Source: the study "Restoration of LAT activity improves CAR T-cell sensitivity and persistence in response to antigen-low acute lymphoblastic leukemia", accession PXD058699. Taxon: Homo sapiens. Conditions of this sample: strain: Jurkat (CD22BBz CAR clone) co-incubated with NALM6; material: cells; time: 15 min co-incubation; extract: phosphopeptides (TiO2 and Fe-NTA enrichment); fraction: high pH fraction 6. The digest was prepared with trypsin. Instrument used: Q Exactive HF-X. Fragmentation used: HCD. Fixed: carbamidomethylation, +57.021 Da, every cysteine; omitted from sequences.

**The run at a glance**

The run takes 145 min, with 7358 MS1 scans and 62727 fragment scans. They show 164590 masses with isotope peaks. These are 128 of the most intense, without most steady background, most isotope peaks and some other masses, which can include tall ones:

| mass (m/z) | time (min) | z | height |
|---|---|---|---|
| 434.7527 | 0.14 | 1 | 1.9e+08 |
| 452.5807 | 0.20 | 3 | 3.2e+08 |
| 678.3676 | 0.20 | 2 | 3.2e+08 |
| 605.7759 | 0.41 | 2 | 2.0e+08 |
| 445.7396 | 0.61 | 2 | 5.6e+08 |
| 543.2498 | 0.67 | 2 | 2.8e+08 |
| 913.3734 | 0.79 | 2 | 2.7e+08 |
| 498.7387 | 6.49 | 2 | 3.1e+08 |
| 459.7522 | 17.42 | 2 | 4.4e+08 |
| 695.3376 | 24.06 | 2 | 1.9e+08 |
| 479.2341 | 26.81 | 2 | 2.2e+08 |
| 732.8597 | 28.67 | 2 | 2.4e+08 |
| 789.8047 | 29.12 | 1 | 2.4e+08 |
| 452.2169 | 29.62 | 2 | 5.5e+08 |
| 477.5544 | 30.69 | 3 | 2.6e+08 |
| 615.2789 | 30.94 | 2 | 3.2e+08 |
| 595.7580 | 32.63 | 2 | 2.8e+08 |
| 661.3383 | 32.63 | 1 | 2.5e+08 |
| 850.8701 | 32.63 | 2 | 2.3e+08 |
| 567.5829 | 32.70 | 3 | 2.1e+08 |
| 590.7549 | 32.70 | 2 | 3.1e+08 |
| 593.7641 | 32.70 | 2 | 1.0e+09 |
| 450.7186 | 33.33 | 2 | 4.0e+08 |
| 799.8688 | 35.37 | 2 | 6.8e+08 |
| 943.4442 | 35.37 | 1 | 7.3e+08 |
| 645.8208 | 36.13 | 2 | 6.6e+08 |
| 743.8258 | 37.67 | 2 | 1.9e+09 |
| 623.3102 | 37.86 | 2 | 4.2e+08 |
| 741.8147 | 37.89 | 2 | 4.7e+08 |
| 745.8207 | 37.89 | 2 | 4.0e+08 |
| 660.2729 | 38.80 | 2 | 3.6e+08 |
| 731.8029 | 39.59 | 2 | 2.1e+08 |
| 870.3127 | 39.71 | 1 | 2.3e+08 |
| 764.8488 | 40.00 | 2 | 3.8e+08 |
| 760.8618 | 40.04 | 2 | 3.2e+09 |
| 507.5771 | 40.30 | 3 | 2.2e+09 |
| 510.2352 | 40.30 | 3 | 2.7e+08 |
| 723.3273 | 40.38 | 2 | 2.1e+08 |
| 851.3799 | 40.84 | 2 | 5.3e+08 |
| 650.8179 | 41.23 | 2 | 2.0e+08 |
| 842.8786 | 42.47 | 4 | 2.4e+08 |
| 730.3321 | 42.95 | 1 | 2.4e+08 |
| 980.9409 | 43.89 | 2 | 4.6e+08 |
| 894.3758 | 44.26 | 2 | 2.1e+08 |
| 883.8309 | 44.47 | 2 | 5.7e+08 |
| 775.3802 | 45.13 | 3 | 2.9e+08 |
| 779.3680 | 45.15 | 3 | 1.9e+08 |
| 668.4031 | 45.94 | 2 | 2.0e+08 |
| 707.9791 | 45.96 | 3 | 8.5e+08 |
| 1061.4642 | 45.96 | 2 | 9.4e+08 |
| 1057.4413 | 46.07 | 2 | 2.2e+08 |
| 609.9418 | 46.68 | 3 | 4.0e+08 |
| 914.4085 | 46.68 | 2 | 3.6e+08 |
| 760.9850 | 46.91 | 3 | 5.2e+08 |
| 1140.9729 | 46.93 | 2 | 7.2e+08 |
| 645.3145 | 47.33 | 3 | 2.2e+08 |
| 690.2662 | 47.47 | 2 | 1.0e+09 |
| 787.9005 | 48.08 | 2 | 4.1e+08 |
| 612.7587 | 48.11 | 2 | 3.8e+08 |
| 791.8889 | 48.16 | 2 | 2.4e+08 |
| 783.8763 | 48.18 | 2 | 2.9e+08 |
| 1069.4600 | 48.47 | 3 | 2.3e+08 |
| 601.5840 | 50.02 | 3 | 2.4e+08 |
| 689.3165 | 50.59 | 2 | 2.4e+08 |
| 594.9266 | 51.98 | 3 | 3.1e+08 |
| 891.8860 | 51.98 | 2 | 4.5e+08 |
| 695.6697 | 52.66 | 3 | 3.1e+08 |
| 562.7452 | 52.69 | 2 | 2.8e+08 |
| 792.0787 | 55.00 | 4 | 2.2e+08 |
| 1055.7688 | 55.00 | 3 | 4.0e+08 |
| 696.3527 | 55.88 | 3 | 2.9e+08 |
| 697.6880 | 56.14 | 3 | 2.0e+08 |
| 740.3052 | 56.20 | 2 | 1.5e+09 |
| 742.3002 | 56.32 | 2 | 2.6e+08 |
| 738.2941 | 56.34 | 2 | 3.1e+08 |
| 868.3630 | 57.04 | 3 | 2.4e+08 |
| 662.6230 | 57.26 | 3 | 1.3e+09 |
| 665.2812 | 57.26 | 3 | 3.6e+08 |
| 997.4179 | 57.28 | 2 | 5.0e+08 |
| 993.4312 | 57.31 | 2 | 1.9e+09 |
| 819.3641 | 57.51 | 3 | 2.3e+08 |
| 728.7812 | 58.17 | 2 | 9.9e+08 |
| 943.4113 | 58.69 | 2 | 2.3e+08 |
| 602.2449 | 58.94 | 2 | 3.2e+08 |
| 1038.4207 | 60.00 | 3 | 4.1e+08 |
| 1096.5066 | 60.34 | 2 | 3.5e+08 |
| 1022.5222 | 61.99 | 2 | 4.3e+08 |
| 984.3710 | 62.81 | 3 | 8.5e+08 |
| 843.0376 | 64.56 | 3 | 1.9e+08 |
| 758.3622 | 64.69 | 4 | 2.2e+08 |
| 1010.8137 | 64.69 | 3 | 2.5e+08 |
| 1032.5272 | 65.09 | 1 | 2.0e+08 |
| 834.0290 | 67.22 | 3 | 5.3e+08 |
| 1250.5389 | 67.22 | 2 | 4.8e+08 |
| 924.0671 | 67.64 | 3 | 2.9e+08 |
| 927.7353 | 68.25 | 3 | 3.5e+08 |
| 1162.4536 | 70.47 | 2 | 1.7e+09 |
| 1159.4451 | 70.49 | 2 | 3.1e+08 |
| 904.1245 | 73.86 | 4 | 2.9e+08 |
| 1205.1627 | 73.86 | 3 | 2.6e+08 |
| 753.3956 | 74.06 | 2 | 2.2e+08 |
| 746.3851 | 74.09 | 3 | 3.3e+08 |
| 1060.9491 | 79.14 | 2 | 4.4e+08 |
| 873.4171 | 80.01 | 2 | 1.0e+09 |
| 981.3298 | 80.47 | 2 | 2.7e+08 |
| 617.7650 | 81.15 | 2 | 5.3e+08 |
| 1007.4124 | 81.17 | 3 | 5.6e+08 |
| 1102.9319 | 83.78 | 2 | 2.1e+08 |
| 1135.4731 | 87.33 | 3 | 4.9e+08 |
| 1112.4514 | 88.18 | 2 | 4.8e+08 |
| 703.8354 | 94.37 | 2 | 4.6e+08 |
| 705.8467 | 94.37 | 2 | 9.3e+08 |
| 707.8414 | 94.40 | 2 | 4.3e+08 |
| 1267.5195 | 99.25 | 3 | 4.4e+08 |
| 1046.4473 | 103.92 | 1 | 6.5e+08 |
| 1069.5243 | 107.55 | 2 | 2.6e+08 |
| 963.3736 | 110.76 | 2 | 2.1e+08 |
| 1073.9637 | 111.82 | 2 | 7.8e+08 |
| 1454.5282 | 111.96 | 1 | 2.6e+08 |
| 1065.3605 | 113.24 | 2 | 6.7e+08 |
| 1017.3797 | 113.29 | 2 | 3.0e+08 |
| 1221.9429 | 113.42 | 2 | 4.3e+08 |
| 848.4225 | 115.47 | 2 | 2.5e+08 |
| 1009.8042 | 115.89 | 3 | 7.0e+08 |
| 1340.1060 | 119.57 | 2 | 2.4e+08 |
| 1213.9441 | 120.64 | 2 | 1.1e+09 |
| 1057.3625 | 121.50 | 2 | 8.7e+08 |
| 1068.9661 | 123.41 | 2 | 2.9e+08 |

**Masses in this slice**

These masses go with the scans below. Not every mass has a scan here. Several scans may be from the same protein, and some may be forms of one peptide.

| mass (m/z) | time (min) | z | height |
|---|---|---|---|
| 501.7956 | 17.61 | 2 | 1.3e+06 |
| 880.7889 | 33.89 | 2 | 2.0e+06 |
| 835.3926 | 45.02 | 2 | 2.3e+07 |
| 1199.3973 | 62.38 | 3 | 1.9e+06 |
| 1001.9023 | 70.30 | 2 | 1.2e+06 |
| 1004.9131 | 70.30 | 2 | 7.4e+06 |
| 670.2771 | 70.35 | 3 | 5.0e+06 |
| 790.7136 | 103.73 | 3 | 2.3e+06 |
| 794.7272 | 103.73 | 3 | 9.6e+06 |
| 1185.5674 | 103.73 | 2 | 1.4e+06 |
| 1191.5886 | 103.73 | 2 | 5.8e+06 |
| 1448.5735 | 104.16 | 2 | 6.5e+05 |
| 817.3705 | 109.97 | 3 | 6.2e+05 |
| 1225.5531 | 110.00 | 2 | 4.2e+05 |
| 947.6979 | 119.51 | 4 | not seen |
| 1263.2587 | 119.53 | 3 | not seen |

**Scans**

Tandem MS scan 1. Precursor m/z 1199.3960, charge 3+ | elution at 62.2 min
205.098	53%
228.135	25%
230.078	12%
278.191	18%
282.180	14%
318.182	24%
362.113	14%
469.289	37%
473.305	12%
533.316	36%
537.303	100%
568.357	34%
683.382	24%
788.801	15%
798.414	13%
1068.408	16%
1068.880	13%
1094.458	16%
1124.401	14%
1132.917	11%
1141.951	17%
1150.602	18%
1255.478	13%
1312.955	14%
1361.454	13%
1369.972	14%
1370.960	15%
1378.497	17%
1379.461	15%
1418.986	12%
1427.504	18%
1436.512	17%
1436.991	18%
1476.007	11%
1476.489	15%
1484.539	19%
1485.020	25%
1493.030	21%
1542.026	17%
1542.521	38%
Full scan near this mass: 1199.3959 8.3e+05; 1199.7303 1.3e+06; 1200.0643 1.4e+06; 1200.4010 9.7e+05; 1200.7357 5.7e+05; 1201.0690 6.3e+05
Possible peptides:
1. GFINDDDDEDEGEEDEGS(ph)DS(ph)GDS(ph)EDDVGHKK (75%)
2. another sequence or form (25%)
Protein: Transcription elongation factor SPT6 (SUPT6H, Q7KZ85), if the peptide is right
Marked peaks: y4 = 469.289 | y5 = 568.357 | y6 = 683.382 | y7 = 798.414 | y9 = 1094.458 | b2 = 205.098 | b3 = 318.182 | y24-H3PO4++ = 1361.454 | y26-H3PO4++ = 1476.489

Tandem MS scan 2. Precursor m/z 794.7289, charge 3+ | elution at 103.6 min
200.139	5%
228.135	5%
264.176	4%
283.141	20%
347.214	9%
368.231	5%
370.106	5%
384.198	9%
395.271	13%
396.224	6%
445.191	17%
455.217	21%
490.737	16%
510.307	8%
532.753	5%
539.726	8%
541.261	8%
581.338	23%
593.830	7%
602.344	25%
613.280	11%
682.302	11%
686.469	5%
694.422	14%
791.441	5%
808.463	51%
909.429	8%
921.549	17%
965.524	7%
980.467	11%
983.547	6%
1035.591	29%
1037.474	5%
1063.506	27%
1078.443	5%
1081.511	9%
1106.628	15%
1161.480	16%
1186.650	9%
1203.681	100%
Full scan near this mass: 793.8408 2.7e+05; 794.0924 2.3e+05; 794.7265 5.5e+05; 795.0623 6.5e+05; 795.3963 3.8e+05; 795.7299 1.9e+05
Possible peptides:
1. TR(+6)T(ph)PAS(ph)INATPANINLADLTR(+6) (95%)
Protein: Transcription elongation factor SPT6 (SUPT6H, Q7KZ85)
Marked peaks: y3 = 395.271 | y5 = 581.338 | y6 = 694.422 | y7 = 808.463 | y8 = 921.549 | y9 = 1035.591 | y10 = 1106.628 | y11 = 1203.681 | y11++ = 602.344 | b2 = 264.176 | b3 = 445.191 | b5 = 613.280 | b9 = 1078.443 | b9++ = 539.726 | y7-NH3 = 791.441 | y7-NH3++ = 396.224 | y11-NH3 = 1186.650 | y11-NH3++ = 593.830 | b3-H3PO4 = 347.214 | b6-H3PO4 = 682.302 | b8-H3PO4 = 909.429 | b8-H3PO4++ = 455.217 | b9-H3PO4 = 980.467 | b9-H3PO4++ = 490.737 | b10-H3PO4 = 1081.511 | b10-H2O = 1161.480 | b10-H3PO4++ = 541.261 | internal-IN-CO = 200.139 | internal-IN = 228.135 | internal-PAN = 283.141

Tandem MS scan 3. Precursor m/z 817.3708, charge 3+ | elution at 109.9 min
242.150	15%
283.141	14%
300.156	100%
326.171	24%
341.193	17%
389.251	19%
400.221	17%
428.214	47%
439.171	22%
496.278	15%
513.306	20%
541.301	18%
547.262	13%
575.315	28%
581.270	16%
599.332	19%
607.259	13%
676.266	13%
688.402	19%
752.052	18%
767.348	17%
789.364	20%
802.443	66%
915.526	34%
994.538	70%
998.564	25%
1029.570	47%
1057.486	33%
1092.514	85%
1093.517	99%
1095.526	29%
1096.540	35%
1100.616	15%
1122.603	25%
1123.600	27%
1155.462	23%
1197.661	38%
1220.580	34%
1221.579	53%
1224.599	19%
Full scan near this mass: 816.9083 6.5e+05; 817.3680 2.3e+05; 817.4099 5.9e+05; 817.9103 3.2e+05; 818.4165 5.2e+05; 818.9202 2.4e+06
Possible peptides:
1. TRT(ph)PAS(ph)INAT(ph)PANINLADLTR (75%)
2. T(ph)RTPAS(ph)INAT(ph)PANINLADLTR (20%)
Positional isomers that this scan does not fully resolve.
Protein: Transcription elongation factor SPT6 (SUPT6H, Q7KZ85)
Marked peaks under the best match: y3 = 389.251 | y5 = 575.315 | y6 = 688.402 | y7 = 802.443 | y8 = 915.526 | y9 = 1029.570 | y10 = 1100.616 | y11 = 1197.661 | y11++ = 599.332 | b3 = 439.171 | b5 = 607.259 | b3-H3PO4 = 341.193 | b7-H3PO4 = 789.364 | b10-H3PO4 = 1155.462 | internal-PAN = 283.141 | internal-LAD = 300.156

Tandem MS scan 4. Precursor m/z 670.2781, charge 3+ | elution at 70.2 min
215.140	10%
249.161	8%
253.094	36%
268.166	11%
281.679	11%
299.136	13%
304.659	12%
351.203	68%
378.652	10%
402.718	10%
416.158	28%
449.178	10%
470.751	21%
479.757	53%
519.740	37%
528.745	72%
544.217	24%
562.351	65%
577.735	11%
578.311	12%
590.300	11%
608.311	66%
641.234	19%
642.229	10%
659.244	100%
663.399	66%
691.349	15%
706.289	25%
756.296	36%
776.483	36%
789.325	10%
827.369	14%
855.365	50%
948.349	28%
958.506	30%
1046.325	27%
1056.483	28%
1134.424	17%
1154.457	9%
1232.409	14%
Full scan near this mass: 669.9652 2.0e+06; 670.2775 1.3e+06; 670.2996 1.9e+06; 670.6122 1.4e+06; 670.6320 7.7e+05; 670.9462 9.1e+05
Possible peptides:
1. DHYQDPVPGIT(ph)PS(ph)SSSR(+6) (35%)
2. DHYQDPVPGIT(ph)PSSS(ph)SR(+6) (25%)
3. DHYQDPVPGIT(ph)PSS(ph)SSR(+6) (25%)
4. DHYQDPVPGIT(ph)PSSSS(ph)R(+6) (15%)
Positional isomers that this scan does not fully resolve.
Protein: Transcription elongation factor SPT6 (SUPT6H, Q7KZ85)
Marked peaks under the best match: y6 = 706.289 | y10 = 1154.457 | y10++ = 577.735 | b2 = 253.094 | b3 = 416.158 | b4 = 544.217 | b5 = 659.244 | b6 = 756.296 | b6++ = 378.652 | b7 = 855.365 | y6-H3PO4 = 608.311 | y6-H3PO4++ = 304.659 | y7-H3PO4 = 789.325 | y10-H3PO4 = 1056.483 | y10-H3PO4++ = 528.745 | b5-H2O = 641.234 | a7 = 827.369 | internal-PGI = 268.166 | internal-PVPG = 351.203 | internal-PGIT(ph) = 449.178

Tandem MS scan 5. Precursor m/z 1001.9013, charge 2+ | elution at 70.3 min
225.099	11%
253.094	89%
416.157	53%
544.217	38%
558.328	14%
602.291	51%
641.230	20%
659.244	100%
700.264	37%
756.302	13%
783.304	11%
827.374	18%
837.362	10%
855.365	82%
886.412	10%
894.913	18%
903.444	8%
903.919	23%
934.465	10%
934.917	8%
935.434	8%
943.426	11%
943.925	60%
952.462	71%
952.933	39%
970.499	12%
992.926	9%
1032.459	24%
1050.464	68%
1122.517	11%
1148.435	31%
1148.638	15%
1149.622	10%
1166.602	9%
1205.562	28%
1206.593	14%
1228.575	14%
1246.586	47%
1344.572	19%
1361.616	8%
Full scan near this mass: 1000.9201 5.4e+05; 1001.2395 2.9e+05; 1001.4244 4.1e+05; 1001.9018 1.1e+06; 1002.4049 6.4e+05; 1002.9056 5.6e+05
Possible peptides:
1. DHYQDPVPGIT(ph)PSSS(ph)SR (40%)
2. DHYQDPVPGIT(ph)PSSSS(ph)R (20%)
3. DHYQDPVPGIT(ph)PSS(ph)SSR (20%)
4. DHYQDPVPGIT(ph)PS(ph)SSSR (15%)
Positional isomers that this scan does not fully resolve.
Protein: Transcription elongation factor SPT6 (SUPT6H, Q7KZ85)
Marked peaks under the best match: y6 = 700.264 | y10 = 1148.435 | y12 = 1344.572 | b2 = 253.094 | b3 = 416.157 | b4 = 544.217 | b5 = 659.244 | b6 = 756.302 | b7 = 855.365 | b10 = 1122.517 | y6-H3PO4 = 602.291 | y7-H3PO4 = 783.304 | y10-H3PO4 = 1050.464 | y12-H3PO4 = 1246.586 | y13-H3PO4 = 1361.616 | b5-H2O = 641.230 | b7-H2O = 837.362 | b11-H3PO4 = 1205.562 | a2 = 225.099 | a7 = 827.374

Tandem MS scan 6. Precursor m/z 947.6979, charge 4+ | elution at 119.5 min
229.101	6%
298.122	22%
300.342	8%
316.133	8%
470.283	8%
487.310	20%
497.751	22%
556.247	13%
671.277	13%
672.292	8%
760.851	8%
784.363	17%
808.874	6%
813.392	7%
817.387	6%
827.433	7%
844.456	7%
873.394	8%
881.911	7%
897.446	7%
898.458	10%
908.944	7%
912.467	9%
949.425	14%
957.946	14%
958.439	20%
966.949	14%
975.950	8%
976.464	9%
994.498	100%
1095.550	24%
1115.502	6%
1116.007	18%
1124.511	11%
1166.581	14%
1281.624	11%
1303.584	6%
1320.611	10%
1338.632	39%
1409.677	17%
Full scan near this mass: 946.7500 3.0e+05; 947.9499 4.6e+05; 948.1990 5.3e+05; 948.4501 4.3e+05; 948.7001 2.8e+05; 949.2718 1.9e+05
Possible peptides:
1. QR(+6)LT(ph)PR(+6)PS(ph)PSPMIESTPMSIAGDATPLLDEMDR(+6) (50%)
2. QR(+6)LT(ph)PR(+6)PSPS(ph)PMIESTPMSIAGDATPLLDEMDR(+6) (40%)
Positional isomers that this scan does not fully resolve.
Protein: Transcription elongation factor SPT6 (SUPT6H, Q7KZ85)
Marked peaks under the best match: y4 = 556.247 | y5 = 671.277 | y6 = 784.363 | y7 = 897.446 | y8 = 994.498 | y8++ = 497.751 | y9 = 1095.550 | y10 = 1166.581 | y11 = 1281.624 | y12 = 1338.632 | y13 = 1409.677 | b6 = 844.456 | b12++ = 760.851 | b13++ = 817.387 | b14++ = 881.911 | b16++ = 975.950 | y12-H2O = 1320.611 | b4-H3PO4 = 487.310 | b6-NH3 = 827.433 | b13-NH3++ = 808.874 | b14-NH3++ = 873.394 | b16-H2O++ = 966.949 | b19-H2O++ = 1124.511 | internal-PM = 229.101 | internal-SPM-H2O = 298.122 | internal-SPM = 316.133

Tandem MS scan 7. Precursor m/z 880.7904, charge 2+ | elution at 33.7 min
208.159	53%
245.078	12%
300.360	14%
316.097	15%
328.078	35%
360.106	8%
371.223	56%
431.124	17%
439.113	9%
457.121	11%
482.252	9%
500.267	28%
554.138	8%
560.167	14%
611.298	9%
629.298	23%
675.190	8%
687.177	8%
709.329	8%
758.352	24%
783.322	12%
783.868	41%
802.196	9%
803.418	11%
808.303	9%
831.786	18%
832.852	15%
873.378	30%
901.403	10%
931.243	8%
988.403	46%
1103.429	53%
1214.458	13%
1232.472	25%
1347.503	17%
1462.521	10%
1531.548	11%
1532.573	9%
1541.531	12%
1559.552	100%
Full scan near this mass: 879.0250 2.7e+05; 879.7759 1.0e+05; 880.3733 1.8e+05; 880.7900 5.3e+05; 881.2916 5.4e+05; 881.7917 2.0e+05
Possible peptides:
1. MS(ph)DDEDDDEEEYGK(+4) (99%)
Protein: Transcription elongation factor SPT6 (SUPT6H, Q7KZ85)
Marked peaks: y2 = 208.159 | y3 = 371.223 | y4 = 500.267 | y6 = 758.352 | y7 = 873.378 | y8 = 988.403 | y9 = 1103.429 | y10 = 1232.472 | y11 = 1347.503 | y12 = 1462.521 | y4-H2O = 482.252 | y5-H2O = 611.298 | y10-H2O = 1214.458 | y13-H3PO4 = 1531.548 | b3-H3PO4 = 316.097 | b4-H3PO4 = 431.124 | b5-H3PO4 = 560.167 | b6-H3PO4 = 675.190 | internal-DE = 245.078 | internal-DDE = 360.106

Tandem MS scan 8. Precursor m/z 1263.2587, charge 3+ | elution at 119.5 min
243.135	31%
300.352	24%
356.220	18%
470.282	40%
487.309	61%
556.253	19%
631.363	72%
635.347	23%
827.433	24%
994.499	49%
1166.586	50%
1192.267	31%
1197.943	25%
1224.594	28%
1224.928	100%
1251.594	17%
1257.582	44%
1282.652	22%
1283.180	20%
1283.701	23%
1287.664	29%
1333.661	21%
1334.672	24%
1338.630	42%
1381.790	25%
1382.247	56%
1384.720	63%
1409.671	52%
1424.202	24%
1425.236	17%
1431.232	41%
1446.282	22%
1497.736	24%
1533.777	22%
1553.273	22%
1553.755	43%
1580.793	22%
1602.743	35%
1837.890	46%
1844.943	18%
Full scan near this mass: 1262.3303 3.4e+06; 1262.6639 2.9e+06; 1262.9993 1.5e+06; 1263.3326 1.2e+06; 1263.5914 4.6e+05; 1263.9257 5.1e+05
Possible peptides:
1. QR(+6)LT(ph)PR(+6)PS(ph)PSPMIESTPMSIAGDATPLLDEMDR(+6) (15%)
2. QR(+6)LT(ph)PR(+6)PSPS(ph)PMIESTPMSIAGDATPLLDEMDR(+6) (15%)
3. QR(+6)LT(ph)PR(+6)PSPSPMIEST(ph)PMSIAGDATPLLDEMDR(+6) (15%)
4. another sequence or form (55%)
Positional isomers that this scan does not fully resolve.
Protein: Transcription elongation factor SPT6 (SUPT6H, Q7KZ85), if the peptide is right
Marked peaks under the best match: y4 = 556.253 | y8 = 994.499 | y10 = 1166.586 | y12 = 1338.630 | y13 = 1409.671 | y17 = 1837.890 | y29-H3PO4++ = 1553.273 | b4-H3PO4 = 487.309 | b6-NH3 = 827.433 | parent-NH3+++ = 1257.582

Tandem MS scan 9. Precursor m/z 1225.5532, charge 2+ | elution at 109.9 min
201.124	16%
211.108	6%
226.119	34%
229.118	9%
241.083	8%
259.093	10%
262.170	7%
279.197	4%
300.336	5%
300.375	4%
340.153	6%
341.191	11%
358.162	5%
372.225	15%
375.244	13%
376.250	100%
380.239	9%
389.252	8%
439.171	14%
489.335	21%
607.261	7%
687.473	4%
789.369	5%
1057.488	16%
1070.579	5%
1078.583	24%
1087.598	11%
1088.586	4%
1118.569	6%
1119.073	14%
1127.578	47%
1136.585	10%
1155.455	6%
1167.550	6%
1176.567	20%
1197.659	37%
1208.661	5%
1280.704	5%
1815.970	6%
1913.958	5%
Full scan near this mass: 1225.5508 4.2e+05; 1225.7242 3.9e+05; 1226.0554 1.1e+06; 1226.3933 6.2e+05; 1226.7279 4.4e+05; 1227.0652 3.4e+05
Possible peptides:
1. TRT(ph)PAS(ph)INAT(ph)PANINLADLTR (70%)
2. T(ph)RTPAS(ph)INAT(ph)PANINLADLTR (15%)
Positional isomers that this scan does not fully resolve.
Protein: Transcription elongation factor SPT6 (SUPT6H, Q7KZ85)
Marked peaks under the best match: y3 = 389.252 | y11 = 1197.659 | b3 = 439.171 | b5 = 607.261 | y3-NH3 = 372.225 | y12-H3PO4 = 1280.704 | y18-H3PO4 = 1913.958 | b3-H3PO4 = 341.191 | b7-H3PO4 = 789.369 | b10-H3PO4 = 1155.455 | parent-H3PO4++ = 1176.567

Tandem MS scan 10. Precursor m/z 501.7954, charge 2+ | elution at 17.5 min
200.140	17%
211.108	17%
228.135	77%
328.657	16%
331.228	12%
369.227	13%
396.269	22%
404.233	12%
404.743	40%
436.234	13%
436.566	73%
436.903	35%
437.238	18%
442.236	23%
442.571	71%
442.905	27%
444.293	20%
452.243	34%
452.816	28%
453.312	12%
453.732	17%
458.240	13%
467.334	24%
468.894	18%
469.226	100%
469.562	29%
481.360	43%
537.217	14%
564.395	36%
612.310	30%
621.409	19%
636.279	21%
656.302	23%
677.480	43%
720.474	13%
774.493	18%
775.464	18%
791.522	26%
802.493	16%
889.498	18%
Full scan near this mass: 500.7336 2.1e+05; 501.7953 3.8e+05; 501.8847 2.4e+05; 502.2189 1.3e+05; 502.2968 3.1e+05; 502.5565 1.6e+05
Possible peptides:
1. LNIT(ph)PTK(+4)K(+4) (99%)
Protein: Transcription elongation factor SPT6 (SUPT6H, Q7KZ85)
Marked peaks: y4 = 481.360 | y6 = 775.464 | y7 = 889.498 | b2 = 228.135 | y5-H3PO4 = 564.395 | y6-H3PO4 = 677.480 | y7-H3PO4 = 791.522 | y7-H3PO4++ = 396.269 | b2-NH3 = 211.108 | a2 = 200.140 | internal-PTK(+4) = 331.228

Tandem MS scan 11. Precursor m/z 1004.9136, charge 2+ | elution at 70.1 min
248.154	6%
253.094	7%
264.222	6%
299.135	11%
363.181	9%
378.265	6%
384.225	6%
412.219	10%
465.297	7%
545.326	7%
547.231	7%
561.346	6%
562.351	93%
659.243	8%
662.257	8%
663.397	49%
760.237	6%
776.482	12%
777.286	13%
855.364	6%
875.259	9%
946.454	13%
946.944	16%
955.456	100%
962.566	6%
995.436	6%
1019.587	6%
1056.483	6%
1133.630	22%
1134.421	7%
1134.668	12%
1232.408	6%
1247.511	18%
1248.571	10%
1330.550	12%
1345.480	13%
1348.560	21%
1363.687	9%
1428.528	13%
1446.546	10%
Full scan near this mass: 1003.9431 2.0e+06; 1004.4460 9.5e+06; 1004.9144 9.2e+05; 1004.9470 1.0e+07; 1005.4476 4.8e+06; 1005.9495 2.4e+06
Possible peptides: no reliable match

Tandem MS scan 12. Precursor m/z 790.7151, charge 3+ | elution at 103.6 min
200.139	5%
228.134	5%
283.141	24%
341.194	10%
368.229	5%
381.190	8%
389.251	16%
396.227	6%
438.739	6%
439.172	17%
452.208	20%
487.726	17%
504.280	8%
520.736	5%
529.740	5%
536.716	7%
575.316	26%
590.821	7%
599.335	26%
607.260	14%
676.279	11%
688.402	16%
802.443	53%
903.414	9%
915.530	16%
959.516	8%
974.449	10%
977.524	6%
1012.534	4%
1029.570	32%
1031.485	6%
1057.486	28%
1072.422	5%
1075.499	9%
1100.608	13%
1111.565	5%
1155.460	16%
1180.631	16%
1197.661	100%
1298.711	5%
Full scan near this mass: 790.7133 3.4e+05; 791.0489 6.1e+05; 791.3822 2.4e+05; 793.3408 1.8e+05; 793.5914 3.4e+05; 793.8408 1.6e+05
Possible peptides:
1. TRT(ph)PAS(ph)INATPANINLADLTR (85%)
2. T(ph)RTPAS(ph)INATPANINLADLTR (10%)
Positional isomers that this scan does not fully resolve.
Protein: Transcription elongation factor SPT6 (SUPT6H, Q7KZ85)
Marked peaks under the best match: y3 = 389.251 | y4 = 504.280 | y5 = 575.316 | y6 = 688.402 | y7 = 802.443 | y8 = 915.530 | y9 = 1029.570 | y10 = 1100.608 | y11 = 1197.661 | y11++ = 599.335 | y12 = 1298.711 | b3 = 439.172 | b5 = 607.260 | b9 = 1072.422 | b9++ = 536.716 | y11-NH3 = 1180.631 | y11-NH3++ = 590.821 | b3-H3PO4 = 341.194 | b6-H3PO4 = 676.279 | b8-H3PO4 = 903.414 | b8-H3PO4++ = 452.208 | b9-H3PO4 = 974.449 | b9-H3PO4++ = 487.726 | b10-H3PO4 = 1075.499 | b10-H2O = 1155.460 | internal-IN-CO = 200.139 | internal-IN = 228.134 | internal-PAN = 283.141 | internal-PANI = 396.227

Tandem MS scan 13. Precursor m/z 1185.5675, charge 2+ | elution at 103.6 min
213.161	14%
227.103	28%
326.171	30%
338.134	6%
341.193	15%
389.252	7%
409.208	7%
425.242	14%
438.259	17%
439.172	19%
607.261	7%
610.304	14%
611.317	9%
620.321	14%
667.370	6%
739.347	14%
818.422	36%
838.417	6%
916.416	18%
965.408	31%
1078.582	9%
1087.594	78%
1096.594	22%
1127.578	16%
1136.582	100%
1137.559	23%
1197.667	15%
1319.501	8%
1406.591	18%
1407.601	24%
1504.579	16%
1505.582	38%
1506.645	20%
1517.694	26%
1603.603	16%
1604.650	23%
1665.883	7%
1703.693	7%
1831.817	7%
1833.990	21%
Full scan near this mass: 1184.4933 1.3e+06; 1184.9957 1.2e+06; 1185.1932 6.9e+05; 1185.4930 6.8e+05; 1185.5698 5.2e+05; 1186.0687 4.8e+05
Possible peptides:
1. TRT(ph)PASINAT(ph)PANINLADLTR (40%)
2. TRT(ph)PAS(ph)INATPANINLADLTR (10%)
3. T(ph)RTPASINAT(ph)PANINLADLTR (10%)
4. another sequence or form (40%)
Positional isomers that this scan does not fully resolve.
Protein: Transcription elongation factor SPT6 (SUPT6H, Q7KZ85), if the peptide is right
Marked peaks under the best match: y3 = 389.252 | y11 = 1197.667 | b3 = 439.172 | b5 = 607.261 | y16-H3PO4 = 1665.883 | y18-H3PO4 = 1833.990 | b3-H3PO4 = 341.193 | parent-H3PO4++ = 1136.582

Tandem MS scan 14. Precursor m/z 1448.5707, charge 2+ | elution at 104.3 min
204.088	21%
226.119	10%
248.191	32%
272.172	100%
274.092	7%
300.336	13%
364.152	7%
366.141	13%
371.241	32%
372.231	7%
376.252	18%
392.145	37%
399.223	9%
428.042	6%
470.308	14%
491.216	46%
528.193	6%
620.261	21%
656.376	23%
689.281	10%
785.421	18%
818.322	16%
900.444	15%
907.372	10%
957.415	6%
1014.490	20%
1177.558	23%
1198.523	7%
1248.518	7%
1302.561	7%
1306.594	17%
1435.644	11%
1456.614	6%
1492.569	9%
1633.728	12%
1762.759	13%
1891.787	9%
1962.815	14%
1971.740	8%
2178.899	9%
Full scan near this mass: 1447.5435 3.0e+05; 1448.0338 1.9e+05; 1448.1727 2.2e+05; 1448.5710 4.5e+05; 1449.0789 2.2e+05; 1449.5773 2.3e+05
Possible peptides:
1. (ac)-SDFVESEAEES(ph)EEEYNDEGEVVPR (99%)
Protein: Transcription elongation factor SPT6 (SUPT6H, Q7KZ85)
Marked peaks: y2 = 272.172 | y3 = 371.241 | y4 = 470.308 | y6 = 656.376 | y7 = 785.421 | y8 = 900.444 | y9 = 1014.490 | y10 = 1177.558 | y11 = 1306.594 | y12 = 1435.644 | b3 = 392.145 | b4 = 491.216 | b5 = 620.261 | b8 = 907.372 | y15-H3PO4 = 1762.759 | y16-H3PO4 = 1891.787 | y16-H2O = 1971.740 | y17-H3PO4 = 1962.815 | y19-H3PO4 = 2178.899 | b6-H2O = 689.281 | b7-H2O = 818.322 | b13-H3PO4 = 1492.569 | a3 = 364.152

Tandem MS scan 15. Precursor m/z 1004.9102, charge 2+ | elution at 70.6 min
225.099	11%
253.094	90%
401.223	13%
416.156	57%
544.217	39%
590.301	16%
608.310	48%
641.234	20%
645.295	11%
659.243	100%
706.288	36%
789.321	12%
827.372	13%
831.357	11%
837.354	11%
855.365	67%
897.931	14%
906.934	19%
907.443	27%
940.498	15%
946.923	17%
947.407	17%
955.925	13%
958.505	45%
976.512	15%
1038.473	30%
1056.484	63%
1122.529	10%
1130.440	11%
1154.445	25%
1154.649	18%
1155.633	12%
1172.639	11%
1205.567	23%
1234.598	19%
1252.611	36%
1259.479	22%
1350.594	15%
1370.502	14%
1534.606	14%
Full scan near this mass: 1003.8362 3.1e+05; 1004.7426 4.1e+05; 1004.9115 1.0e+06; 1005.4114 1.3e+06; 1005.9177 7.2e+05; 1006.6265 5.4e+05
Possible peptides:
1. DHYQDPVPGIT(ph)PSSS(ph)SR(+6) (40%)
2. DHYQDPVPGIT(ph)PSSSS(ph)R(+6) (20%)
3. DHYQDPVPGIT(ph)PSS(ph)SSR(+6) (20%)
4. DHYQDPVPGIT(ph)PS(ph)SSSR(+6) (15%)
Positional isomers that this scan does not fully resolve.
Protein: Transcription elongation factor SPT6 (SUPT6H, Q7KZ85)
Marked peaks under the best match: y6 = 706.288 | y12 = 1350.594 | y16++ = 947.407 | b2 = 253.094 | b3 = 416.156 | b4 = 544.217 | b5 = 659.243 | b7 = 855.365 | b10 = 1122.529 | y6-H3PO4 = 608.310 | y7-H3PO4 = 789.321 | y10-H3PO4 = 1056.484 | y12-H3PO4 = 1252.611 | b5-H2O = 641.234 | b7-H2O = 837.354 | b11-H3PO4 = 1205.567 | a2 = 225.099 | a7 = 827.372 | parent-H3PO4++ = 955.925

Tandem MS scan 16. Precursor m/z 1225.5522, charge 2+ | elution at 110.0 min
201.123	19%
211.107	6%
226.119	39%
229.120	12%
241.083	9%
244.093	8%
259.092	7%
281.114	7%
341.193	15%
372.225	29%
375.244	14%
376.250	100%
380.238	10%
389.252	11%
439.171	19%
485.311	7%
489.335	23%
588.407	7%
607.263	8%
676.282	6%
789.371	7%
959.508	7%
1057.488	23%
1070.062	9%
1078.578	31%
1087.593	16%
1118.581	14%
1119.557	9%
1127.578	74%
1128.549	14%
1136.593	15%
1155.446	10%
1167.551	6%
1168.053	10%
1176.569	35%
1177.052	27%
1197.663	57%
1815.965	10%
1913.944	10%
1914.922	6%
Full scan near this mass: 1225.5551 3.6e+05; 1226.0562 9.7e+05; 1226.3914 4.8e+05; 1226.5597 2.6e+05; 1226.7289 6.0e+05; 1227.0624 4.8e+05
Compared with scan 12, the neutral mass is about 79.97 Da heavier. Recurring here: that scan's b3, b5, y3 and y11.
Possible peptides:
1. TRT(ph)PAS(ph)INAT(ph)PANINLADLTR (75%)
2. T(ph)RTPAS(ph)INAT(ph)PANINLADLTR (15%)
Positional isomers that this scan does not fully resolve.
Protein: Transcription elongation factor SPT6 (SUPT6H, Q7KZ85)
Marked peaks under the best match: y3 = 389.252 | y11 = 1197.663 | b3 = 439.171 | b5 = 607.263 | y3-NH3 = 372.225 | y18-H3PO4 = 1913.944 | b3-H3PO4 = 341.193 | b6-H3PO4 = 676.282 | b7-H3PO4 = 789.371 | b10-H3PO4 = 1155.446 | parent-H3PO4++ = 1176.569

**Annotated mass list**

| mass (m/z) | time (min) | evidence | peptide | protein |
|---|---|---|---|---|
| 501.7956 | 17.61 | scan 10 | LNIT(ph)PTK(+4)K(+4) | SUPT6H |
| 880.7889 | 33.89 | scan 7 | MS(ph)DDEDDDEEEYGK(+4) | SUPT6H |
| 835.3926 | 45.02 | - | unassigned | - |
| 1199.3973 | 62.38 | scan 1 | GFINDDDDEDEGEEDEGS(ph)DS(ph)GDS(ph)EDDVGHKK (uncertain) | SUPT6H, if the peptide is right |
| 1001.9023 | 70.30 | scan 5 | DHYQDPVPGIT(ph)PSSS(ph)SR (site uncertain) | SUPT6H |
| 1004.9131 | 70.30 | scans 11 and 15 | DHYQDPVPGIT(ph)PSSS(ph)SR(+6) (site uncertain) | SUPT6H |
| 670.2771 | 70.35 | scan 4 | DHYQDPVPGIT(ph)PS(ph)SSSR(+6) (site uncertain) | SUPT6H |
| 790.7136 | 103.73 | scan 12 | TRT(ph)PAS(ph)INATPANINLADLTR (site uncertain) | SUPT6H |
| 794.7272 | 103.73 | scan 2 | TR(+6)T(ph)PAS(ph)INATPANINLADLTR(+6) | SUPT6H |
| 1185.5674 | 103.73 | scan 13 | TRT(ph)PASINAT(ph)PANINLADLTR (only a guess) | SUPT6H, if the peptide is right |
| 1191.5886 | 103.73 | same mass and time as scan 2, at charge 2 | TR(+6)T(ph)PAS(ph)INATPANINLADLTR(+6) | SUPT6H |
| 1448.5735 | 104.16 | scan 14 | (ac)-SDFVESEAEES(ph)EEEYNDEGEVVPR | SUPT6H |
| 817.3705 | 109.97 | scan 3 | TRT(ph)PAS(ph)INAT(ph)PANINLADLTR (site uncertain) | SUPT6H |
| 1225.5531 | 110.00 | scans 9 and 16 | TRT(ph)PAS(ph)INAT(ph)PANINLADLTR (site uncertain) | SUPT6H |
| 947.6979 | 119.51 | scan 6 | QR(+6)LT(ph)PR(+6)PS(ph)PSPMIESTPMSIAGDATPLLDEMDR(+6) (site uncertain) | SUPT6H |
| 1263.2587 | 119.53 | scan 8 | QR(+6)LT(ph)PR(+6)PS(ph)PSPMIESTPMSIAGDATPLLDEMDR(+6) (only a guess) | SUPT6H, if the peptide is right |

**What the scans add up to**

- Scans 2, 3, 4, 5, 6, 7, 9, 10, 12, 14, 15 and 16: 6 peptides of Transcription elongation factor SPT6 (SUPT6H, Q7KZ85). These scans cover residues 2-25, 124-137, 616-623, 1513-1550 and 1694-1726 of its 1726 residues. Scans 1, 8 and 13 may belong here too.